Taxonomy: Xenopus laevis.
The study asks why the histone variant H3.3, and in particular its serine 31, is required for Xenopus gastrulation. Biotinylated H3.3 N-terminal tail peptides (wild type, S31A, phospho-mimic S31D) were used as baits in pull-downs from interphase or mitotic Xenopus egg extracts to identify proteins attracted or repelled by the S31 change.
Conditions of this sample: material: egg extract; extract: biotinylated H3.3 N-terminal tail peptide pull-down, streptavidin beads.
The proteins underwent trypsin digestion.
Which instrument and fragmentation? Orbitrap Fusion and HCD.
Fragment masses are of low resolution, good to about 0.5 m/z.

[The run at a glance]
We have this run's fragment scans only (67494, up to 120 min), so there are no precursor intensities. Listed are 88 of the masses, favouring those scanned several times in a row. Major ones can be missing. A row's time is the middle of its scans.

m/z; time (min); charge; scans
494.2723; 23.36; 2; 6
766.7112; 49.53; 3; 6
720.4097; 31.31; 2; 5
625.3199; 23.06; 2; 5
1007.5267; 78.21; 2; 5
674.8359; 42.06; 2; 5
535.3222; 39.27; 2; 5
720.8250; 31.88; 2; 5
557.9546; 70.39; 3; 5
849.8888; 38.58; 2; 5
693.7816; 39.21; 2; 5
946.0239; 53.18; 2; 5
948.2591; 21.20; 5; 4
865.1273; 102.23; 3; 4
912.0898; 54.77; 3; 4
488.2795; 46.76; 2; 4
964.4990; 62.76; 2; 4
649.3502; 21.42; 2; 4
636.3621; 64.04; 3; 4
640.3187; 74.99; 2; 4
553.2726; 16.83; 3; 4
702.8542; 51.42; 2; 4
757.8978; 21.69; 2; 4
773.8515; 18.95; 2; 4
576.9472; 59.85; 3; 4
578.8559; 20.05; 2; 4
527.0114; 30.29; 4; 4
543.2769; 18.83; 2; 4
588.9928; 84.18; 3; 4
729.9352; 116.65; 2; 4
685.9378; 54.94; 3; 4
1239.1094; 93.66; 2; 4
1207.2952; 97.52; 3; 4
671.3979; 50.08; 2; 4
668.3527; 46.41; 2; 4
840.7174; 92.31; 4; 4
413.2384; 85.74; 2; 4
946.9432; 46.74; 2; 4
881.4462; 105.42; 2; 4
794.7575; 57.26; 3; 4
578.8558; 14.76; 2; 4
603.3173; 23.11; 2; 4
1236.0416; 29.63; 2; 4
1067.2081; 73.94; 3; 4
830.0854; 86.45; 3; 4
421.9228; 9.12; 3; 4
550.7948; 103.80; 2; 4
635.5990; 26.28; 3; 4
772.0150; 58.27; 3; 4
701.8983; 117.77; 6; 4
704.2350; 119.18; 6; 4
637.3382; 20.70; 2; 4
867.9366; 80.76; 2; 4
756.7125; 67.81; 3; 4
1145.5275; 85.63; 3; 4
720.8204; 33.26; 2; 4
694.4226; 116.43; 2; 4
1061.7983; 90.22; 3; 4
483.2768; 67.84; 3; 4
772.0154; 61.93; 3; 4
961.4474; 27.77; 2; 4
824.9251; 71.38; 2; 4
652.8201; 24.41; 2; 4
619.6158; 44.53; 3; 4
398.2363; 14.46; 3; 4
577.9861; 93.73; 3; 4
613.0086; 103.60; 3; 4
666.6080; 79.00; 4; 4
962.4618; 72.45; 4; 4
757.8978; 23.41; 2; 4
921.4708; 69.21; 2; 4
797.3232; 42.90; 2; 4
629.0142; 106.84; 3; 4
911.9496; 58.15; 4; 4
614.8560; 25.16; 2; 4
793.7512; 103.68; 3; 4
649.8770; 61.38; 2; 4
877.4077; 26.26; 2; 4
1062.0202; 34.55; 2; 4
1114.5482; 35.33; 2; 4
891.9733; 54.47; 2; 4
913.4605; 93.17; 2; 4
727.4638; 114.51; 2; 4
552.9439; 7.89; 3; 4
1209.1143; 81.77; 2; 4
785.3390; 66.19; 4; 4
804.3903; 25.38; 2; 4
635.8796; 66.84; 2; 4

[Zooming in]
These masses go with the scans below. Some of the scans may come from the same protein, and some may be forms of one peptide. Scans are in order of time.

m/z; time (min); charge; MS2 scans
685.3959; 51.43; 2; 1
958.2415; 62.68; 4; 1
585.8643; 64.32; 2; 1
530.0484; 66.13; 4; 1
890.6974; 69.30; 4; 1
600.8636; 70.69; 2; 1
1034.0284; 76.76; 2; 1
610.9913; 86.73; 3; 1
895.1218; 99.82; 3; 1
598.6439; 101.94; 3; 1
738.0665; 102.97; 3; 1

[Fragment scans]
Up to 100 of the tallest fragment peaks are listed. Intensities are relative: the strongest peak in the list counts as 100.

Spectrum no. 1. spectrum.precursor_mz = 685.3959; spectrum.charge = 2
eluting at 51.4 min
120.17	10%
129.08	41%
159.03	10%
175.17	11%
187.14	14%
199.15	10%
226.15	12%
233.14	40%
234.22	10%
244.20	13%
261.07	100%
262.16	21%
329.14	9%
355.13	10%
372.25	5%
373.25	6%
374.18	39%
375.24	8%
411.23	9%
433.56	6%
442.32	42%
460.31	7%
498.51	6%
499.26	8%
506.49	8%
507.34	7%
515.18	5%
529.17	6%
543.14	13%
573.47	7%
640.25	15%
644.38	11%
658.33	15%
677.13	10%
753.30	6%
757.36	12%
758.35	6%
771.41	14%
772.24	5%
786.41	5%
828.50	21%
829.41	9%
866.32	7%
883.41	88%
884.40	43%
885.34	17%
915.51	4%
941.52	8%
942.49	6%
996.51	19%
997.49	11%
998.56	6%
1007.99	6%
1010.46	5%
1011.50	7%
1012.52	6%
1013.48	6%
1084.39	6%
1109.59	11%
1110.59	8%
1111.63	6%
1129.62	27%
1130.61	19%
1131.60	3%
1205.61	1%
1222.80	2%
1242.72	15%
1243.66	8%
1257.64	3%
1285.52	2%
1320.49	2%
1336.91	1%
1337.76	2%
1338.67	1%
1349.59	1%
Assignment: FLILPQGQTQPK (99%)
Protein: Rho GTPase-activating protein 35 (arhgap35, Q6NU25)
Identified fragments:
261.07 → b2
883.41 → y8
884.40 → y8 iso1
442.32 → y8 2+
129.08 → y1-H2O
233.14 → a2
374.18 → b3
996.51 → y9
640.25 → y6-H2O
658.33 → y6
244.20 → y2
226.15 → y2-H2O
997.49 → y9 iso1
1109.59 → y10
355.13 → y3-NH3
375.24 → b3 iso1
499.26 → y9 2+
1110.59 → y10 iso1
866.32 → y8-NH3
998.56 → b9
372.25 → y3
786.41 → y7

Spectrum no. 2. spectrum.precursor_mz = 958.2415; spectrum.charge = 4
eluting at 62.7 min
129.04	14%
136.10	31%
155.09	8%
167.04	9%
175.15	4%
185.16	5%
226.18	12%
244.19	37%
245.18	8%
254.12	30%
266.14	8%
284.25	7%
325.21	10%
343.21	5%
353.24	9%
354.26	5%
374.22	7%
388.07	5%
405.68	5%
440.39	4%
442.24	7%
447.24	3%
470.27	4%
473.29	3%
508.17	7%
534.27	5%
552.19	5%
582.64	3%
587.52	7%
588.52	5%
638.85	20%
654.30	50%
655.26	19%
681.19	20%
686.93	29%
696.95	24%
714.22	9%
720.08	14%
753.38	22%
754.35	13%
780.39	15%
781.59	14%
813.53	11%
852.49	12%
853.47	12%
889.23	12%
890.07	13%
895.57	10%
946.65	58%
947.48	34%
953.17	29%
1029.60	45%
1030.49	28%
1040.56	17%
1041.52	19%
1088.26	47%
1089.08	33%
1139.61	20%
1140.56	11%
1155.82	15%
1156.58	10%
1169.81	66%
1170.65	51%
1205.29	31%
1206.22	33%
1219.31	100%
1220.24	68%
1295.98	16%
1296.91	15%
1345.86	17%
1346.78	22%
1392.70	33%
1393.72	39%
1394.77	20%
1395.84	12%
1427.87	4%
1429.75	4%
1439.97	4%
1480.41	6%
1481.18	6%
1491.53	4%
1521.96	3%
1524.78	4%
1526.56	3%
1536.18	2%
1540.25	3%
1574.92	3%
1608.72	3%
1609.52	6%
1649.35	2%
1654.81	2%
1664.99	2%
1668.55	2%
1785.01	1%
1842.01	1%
Assignment: IRRPHDYQPLPGMSENPSVYVPGVVSTVVPDSAHK picked at isotope +1 (65%); IRRPHDYQPLPGMSEN[Deamidated]PSVYVPGVVSTVVPDSAHK (10%)
Protein: Splicing factor U2AF subunit (u2af2.S, A0A1L8FGS2), if the peptide is right
Identified fragments (first sequence):
1219.31 → b21 2+
1169.81 → b20 2+
946.65 → b16 2+
654.30 → y6
1088.26 → b19 2+
1029.60 → b18-H2O 2+
1392.70 → y14
136.10 → immonium Y
696.95 → y14 2+
753.38 → y7
638.85 → b10 2+
1139.61 → y11
655.26 → y6 iso1
1345.86 → b24 2+
1040.56 → y10
1295.98 → b23 2+
780.39 → b20 3+
129.04 → y1-H2O
754.35 → y7 iso1
852.49 → y8
1140.56 → y11 iso1
813.53 → y24-H2O 3+ or b21 3+
266.14 → y2-H2O
442.24 → y4
284.25 → y2
1480.41 → b27-H2O 2+
1429.75 → b26-H2O 2+
1654.81 → y16

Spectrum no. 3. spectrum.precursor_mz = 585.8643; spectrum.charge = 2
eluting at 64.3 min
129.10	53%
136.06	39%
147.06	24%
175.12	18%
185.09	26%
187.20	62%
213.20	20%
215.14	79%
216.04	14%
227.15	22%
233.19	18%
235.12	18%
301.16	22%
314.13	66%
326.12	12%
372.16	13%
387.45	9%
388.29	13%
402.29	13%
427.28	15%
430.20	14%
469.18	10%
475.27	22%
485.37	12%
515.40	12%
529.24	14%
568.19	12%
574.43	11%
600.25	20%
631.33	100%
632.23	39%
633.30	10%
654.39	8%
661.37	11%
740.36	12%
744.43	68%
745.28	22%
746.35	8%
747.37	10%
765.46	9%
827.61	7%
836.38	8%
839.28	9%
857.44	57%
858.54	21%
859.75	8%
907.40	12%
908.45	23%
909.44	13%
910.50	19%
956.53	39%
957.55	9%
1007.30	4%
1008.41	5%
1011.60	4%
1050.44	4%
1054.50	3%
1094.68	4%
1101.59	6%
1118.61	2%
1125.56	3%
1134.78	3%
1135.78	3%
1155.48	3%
Assignment: TLVLIGVSGVGR (99%)
Protein: 55 kDa erythrocyte membrane protein (mpp1.L, Q801S6)
Identified fragments:
631.33 → y7
215.14 → b2
744.43 → y8
314.13 → b3
187.20 → a2
857.44 → y9
956.53 → y10
632.23 → y7 iso1
745.28 → y8 iso1
475.27 → y5
858.54 → y9 iso1
175.12 → y1
427.28 → b4
388.29 → y4
574.43 → y6
957.55 → y10 iso1
765.46 → b8-H2O

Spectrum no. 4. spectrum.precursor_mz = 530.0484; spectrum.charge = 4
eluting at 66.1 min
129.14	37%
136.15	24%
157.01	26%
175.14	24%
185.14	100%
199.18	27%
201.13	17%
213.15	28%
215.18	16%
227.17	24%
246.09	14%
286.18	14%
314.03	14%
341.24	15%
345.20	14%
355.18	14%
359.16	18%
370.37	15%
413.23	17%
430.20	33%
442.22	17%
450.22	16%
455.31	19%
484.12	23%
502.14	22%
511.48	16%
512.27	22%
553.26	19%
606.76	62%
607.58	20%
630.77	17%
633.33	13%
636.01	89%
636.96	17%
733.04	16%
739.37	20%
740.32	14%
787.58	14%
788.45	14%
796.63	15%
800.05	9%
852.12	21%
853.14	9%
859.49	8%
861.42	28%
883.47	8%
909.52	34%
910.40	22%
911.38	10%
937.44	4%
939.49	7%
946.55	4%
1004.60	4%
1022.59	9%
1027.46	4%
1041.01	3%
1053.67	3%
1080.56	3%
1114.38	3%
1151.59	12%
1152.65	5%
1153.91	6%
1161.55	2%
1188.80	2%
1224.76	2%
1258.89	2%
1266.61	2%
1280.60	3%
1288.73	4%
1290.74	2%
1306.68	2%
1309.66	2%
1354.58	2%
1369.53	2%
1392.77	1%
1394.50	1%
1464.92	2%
Assignment: LVSPEQALKEIGLGEHQLR (99%)
Protein: Integrator complex subunit 11 (ints11.L, A0A1L8FM59)
Identified fragments:
185.14 → a2
636.01 → y17 3+
606.76 → y16 3+
909.52 → y8
213.15 → b2
861.42 → y15 2+
199.18 → b4 2+
157.01 → y1-H2O
175.14 → y1
484.12 → b9 2+
910.40 → y8 iso1
512.27 → y9 2+
739.37 → y6
553.26 → y4
455.31 → y8 2+
796.63 → y14 2+
370.37 → y6 2+
787.58 → y14-H2O 2+
633.33 → b12 2+
1151.59 → y10
1022.59 → y9
1152.65 → y10 iso1
1004.60 → y9-H2O
1392.77 → y12

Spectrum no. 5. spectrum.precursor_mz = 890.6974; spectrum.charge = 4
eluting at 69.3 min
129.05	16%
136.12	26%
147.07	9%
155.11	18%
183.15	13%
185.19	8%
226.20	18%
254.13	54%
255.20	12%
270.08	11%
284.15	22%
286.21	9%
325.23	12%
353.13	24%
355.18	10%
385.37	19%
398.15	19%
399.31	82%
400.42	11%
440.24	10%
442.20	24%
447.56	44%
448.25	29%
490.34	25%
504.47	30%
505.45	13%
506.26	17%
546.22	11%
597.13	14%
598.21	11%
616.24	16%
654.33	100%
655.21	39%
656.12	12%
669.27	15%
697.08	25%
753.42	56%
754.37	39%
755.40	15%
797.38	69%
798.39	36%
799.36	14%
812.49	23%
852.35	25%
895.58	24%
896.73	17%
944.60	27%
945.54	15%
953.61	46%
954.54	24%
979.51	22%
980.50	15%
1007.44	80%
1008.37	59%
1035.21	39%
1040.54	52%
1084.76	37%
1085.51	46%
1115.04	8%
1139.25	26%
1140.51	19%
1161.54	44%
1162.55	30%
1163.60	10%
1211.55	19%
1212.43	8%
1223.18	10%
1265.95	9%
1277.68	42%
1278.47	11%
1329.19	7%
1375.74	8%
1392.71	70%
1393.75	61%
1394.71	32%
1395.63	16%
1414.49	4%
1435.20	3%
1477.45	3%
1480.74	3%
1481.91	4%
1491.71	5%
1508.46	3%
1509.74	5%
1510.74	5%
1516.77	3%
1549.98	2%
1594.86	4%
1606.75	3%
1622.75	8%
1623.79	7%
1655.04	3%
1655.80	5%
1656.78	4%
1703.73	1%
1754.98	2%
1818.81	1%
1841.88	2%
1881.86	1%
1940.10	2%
Assignment: RPHDYQPLPGMSENPSVYVPGVVSTVVPDSAHK (99%)
Protein: Splicing factor U2AF subunit (u2af2.S, A0A1L8FGS2)
Identified fragments:
654.33 → y6
399.31 → b6 2+
1007.44 → b8
1392.71 → y14
797.38 → b6
1393.75 → y14 iso1
1008.37 → b8 iso1
753.42 → y7
254.13 → b2
1040.54 → y10
953.61 → b17 2+ or y9
447.56 → b7 2+
1161.54 → b10 or b21 2+
655.21 → y6 iso1
1035.21 → b18 2+
1084.76 → b19 2+
798.39 → b6 iso1
504.47 → b8 2+
944.60 → b17-H2O 2+
136.12 → immonium Y
852.35 → y8
697.08 → y14 2+
442.20 → y4
979.51 → a8
284.15 → y2
1211.55 → b22 2+
226.20 → a2
506.26 → b4
129.05 → a1 or y1-H2O
669.27 → b5
355.18 → y3
147.07 → y1
1622.75 → b14
1375.74 → y14-NH3
1623.79 → b14 iso1
1655.04 → y16
1480.74 → a13

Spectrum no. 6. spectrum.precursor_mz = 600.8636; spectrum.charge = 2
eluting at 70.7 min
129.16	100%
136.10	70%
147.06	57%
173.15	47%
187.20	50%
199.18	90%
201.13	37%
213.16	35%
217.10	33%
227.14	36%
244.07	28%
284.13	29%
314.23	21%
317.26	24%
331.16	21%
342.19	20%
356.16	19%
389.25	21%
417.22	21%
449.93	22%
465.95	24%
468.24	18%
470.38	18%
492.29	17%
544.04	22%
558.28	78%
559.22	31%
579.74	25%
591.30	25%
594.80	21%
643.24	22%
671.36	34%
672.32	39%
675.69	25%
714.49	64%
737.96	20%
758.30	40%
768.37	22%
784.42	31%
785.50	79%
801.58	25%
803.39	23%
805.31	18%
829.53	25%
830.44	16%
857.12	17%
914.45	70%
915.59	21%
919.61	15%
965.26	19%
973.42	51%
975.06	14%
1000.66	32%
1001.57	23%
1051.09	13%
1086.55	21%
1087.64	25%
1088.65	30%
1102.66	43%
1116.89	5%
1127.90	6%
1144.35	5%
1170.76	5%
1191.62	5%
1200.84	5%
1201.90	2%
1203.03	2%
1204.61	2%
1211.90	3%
Assignment: LSSELLGALVAK (90%)
Protein: tRNA (32-2'-O)-methyltransferase regulator THADA (LOC108716087, A0A8J1KNY7)
Identified fragments:
558.28 → y6
147.06 → y1
173.15 → a2
201.13 → b2
671.36 → y7
1000.66 → y10
559.22 → y6 iso1
784.42 → y8
1087.64 → y11
317.26 → y3
1001.57 → y10 iso1
643.24 → b6
417.22 → b4

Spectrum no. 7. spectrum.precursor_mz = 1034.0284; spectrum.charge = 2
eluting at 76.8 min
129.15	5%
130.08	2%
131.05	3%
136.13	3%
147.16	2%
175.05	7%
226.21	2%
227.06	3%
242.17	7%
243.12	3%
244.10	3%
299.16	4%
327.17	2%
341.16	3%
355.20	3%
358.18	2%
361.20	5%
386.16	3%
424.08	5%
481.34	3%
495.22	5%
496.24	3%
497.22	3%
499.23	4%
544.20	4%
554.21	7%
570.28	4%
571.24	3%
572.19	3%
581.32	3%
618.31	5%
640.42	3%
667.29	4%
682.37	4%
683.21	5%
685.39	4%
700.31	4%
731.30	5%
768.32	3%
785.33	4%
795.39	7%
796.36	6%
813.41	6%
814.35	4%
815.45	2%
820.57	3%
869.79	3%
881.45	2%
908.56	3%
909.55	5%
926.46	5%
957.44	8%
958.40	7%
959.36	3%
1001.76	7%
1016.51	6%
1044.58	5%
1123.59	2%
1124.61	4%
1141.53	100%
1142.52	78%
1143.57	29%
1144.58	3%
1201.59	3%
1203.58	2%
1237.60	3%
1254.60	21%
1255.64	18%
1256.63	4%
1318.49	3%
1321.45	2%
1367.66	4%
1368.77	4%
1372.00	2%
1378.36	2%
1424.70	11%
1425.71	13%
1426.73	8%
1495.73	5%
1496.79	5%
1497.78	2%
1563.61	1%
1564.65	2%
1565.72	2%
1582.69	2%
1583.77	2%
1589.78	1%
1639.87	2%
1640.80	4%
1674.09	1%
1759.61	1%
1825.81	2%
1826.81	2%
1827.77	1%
Assignment: LQGEGSAGLIPSPELQEWR (99%)
Protein: 55 kDa erythrocyte membrane protein (mpp1.L, Q801S6)
Identified fragments:
1141.53 → y9
1142.52 → y9 iso1
1254.60 → y10
1255.64 → y10 iso1
1424.70 → y12
957.44 → y7
242.17 → b2
795.39 → b9-H2O
175.05 → y1
554.21 → b6-H2O
813.41 → b9
683.21 → b8-NH3
926.46 → b10
1495.73 → y13
1044.58 → y8
361.20 → y2
1496.79 → y13 iso1
618.31 → y4
731.30 → y5
682.37 → b8-H2O
299.16 → b3
785.33 → a9
1367.66 → y11
544.20 → a6
1368.77 → y11 iso1
700.31 → b8
820.57 → y15 2+
572.19 → b6
908.56 → b10-H2O
1237.60 → y10-NH3
1123.59 → y9-H2O

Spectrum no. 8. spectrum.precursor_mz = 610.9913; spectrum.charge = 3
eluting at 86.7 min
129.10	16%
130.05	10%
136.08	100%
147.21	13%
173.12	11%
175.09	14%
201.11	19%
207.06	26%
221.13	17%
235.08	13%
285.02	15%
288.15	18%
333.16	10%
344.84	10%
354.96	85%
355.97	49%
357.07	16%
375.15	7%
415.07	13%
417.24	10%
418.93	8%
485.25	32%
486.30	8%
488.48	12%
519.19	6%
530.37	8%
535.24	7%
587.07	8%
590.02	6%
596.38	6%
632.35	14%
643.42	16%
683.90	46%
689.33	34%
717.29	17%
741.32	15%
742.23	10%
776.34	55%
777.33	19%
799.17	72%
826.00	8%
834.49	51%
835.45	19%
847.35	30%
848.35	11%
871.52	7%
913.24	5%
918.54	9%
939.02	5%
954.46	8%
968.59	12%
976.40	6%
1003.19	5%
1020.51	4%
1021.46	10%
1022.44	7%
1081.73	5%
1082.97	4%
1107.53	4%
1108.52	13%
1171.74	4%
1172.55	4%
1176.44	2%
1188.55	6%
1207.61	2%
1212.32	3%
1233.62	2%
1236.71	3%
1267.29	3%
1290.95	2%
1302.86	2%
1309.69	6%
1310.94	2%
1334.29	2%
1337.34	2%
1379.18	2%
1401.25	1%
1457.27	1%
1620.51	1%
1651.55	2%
Assignment: YADDERLPLDLLEIR (99%)
Protein: YLP motif-containing protein 1 (ylpm1.L, A0A1L8F978)
Identified fragments:
136.08 → immonium Y
799.17 → y13 2+
834.49 → y14 2+
683.90 → y11 2+
485.25 → y8 2+
207.06 → a2
288.15 → y2
643.42 → y5
741.32 → y12 2+ or y6-NH3
175.09 → y1
235.08 → b2
968.59 → y8
417.24 → y3
530.37 → y4
871.52 → y7
1188.55 → b10
1081.73 → y9

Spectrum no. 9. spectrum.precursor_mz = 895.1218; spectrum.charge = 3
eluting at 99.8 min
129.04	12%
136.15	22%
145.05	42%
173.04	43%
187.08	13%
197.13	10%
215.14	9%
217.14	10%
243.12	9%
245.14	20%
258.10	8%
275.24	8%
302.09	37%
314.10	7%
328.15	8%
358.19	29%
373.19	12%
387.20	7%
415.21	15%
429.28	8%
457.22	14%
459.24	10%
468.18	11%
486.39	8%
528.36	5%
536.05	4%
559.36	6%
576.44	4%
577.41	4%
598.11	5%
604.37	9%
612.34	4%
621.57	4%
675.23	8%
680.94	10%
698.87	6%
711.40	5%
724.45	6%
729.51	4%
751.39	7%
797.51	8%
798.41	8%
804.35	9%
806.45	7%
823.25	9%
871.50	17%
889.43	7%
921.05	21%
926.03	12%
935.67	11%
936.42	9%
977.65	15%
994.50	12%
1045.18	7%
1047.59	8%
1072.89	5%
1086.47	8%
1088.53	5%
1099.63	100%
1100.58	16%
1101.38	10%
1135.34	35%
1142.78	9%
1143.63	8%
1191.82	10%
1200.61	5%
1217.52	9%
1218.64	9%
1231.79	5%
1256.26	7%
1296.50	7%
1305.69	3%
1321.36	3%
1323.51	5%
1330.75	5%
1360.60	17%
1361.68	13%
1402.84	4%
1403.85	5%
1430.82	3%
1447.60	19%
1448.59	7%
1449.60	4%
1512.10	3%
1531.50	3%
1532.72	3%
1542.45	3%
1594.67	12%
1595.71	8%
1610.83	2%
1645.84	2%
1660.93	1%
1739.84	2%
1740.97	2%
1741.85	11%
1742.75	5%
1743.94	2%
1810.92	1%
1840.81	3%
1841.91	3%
Assignment: TAELAPFIVFFSPTDKDESEALQK (99%)
Protein: 55 kDa erythrocyte membrane protein (mpp1.L, Q801S6)
Identified fragments:
1099.63 → y19 2+
173.04 → b2
145.05 → a2
302.09 → b3
1135.34 → y20 2+
921.05 → y16 2+
1447.60 → y13
1360.60 → y12
871.50 → y15 2+
977.65 → y17 2+
415.21 → b4
1361.68 → y12 iso1
129.04 → y1-H2O
1594.67 → y14
468.18 → b5-H2O
1741.85 → y15
1191.82 → y21 2+
680.94 → y12 2+
459.24 → y4
804.35 → y7
258.10 → y2-NH3
675.23 → y6
1595.71 → y14 iso1
275.24 → y2
1047.59 → y9
1256.26 → y22 2+
387.20 → a4
1448.59 → y13 iso1
724.45 → y13 2+
1742.75 → y15 iso1
1323.51 → b12
1840.81 → y16
1841.91 → y16 iso1
1305.69 → b12-H2O

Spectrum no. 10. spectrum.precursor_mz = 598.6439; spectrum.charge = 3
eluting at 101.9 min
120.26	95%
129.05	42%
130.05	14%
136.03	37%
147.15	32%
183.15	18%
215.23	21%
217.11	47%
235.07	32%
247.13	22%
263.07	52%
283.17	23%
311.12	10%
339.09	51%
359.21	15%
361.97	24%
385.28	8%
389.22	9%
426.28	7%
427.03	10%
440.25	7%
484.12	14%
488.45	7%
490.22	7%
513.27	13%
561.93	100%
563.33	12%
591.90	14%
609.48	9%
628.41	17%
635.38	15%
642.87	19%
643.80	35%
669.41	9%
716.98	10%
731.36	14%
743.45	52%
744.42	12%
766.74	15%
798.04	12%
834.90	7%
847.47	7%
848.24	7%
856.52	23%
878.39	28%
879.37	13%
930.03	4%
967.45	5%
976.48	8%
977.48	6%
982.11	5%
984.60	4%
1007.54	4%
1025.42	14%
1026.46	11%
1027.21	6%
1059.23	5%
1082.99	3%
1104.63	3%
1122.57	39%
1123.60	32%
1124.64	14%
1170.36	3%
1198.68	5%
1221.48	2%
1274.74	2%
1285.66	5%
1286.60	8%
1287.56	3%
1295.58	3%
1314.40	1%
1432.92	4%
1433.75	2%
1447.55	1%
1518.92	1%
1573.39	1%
Assignment: FDVFYPFFKDVLEK (99%)
Protein: Rho GTPase-activating protein 35 (arhgap35, Q6NU25)
Identified fragments:
561.93 → y9 2+
120.26 → immonium F
263.07 → b2
129.05 → y1-H2O
1122.57 → y9
136.03 → immonium Y
643.80 → y10 2+
1123.60 → y9 iso1
147.15 → y1
235.07 → a2
878.39 → y7
361.97 → b3
766.74 → y12 2+
731.36 → y6
1025.42 → y8
879.37 → y7 iso1
513.27 → y8 2+
1026.46 → y8 iso1
716.98 → y11 2+
389.22 → y3
385.28 → b6 2+
488.45 → y4
440.25 → y7 2+
1285.66 → y10
1432.92 → y11
1007.54 → y8-H2O
1104.63 → y9-H2O
1433.75 → y11 iso1
1518.92 → b12

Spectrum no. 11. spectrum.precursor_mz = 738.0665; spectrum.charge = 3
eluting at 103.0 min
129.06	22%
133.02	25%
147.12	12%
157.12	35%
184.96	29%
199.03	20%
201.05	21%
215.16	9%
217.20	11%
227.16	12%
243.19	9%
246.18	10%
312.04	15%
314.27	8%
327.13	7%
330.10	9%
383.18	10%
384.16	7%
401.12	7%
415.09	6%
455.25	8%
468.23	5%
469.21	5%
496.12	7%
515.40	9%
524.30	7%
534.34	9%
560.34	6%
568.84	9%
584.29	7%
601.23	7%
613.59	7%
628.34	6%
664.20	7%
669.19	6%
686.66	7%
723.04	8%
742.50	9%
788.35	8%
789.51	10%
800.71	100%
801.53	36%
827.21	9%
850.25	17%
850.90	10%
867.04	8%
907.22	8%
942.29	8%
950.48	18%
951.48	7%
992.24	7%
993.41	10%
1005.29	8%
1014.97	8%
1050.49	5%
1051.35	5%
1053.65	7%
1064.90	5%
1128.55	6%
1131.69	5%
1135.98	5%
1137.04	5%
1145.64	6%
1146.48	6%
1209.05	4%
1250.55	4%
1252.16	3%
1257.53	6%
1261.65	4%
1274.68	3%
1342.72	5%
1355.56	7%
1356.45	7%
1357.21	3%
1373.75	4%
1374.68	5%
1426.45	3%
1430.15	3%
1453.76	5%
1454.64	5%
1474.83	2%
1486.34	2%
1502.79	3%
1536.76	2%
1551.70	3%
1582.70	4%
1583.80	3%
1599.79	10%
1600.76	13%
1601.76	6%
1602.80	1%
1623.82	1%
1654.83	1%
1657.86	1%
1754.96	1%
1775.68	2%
Assignment: ALESLVPELDEIDRLSWVK (99%)
Protein: Rho GTPase-activating protein 35 (arhgap35, Q6NU25)
Identified fragments:
800.71 → y13 2+
157.12 → a2
184.96 → b2
129.06 → y1-H2O
201.05 → b4 2+
950.48 → y16 2+
850.25 → y14 2+
147.12 → y1
1599.79 → y13
383.18 → b4-H2O
246.18 → y2
534.34 → b10 2+
788.35 → y6
314.27 → b3
401.12 → b4
1145.64 → y9
1128.55 → y9-NH3
1373.75 → y11
1502.79 → y12

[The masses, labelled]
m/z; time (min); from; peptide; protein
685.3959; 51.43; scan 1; FLILPQGQTQPK; arhgap35
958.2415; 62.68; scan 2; IRRPHDYQPLPGMSENPSVYVPGVVSTVVPDSAHK picked at isotope +1 (uncertain); u2af2.S, if the peptide is right
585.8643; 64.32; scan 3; TLVLIGVSGVGR; mpp1.L
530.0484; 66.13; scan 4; LVSPEQALKEIGLGEHQLR; ints11.L
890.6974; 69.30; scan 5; RPHDYQPLPGMSENPSVYVPGVVSTVVPDSAHK; u2af2.S
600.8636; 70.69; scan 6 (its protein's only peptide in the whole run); LSSELLGALVAK; tRNA (32-2'-O)-methyltransferase regulator THADA (A0A8J1KNY7) (rests on one peptide)
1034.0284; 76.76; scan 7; LQGEGSAGLIPSPELQEWR; mpp1.L
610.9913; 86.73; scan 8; YADDERLPLDLLEIR; ylpm1.L
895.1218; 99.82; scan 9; TAELAPFIVFFSPTDKDESEALQK; mpp1.L
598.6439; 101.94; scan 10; FDVFYPFFKDVLEK; arhgap35
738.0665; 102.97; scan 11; ALESLVPELDEIDRLSWVK; arhgap35

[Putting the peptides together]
- Scans 1, 10 and 11: 3 peptides of Rho GTPase-activating protein 35 (arhgap35, Q6NU25). These scans cover residues 347-365 and 912-937 of its 1477 residues.
- Scans 3, 7 and 9: 3 peptides of 55 kDa erythrocyte membrane protein (mpp1.L, Q801S6). These scans cover residues 205-223, 279-290 and 385-408 of its 460 residues.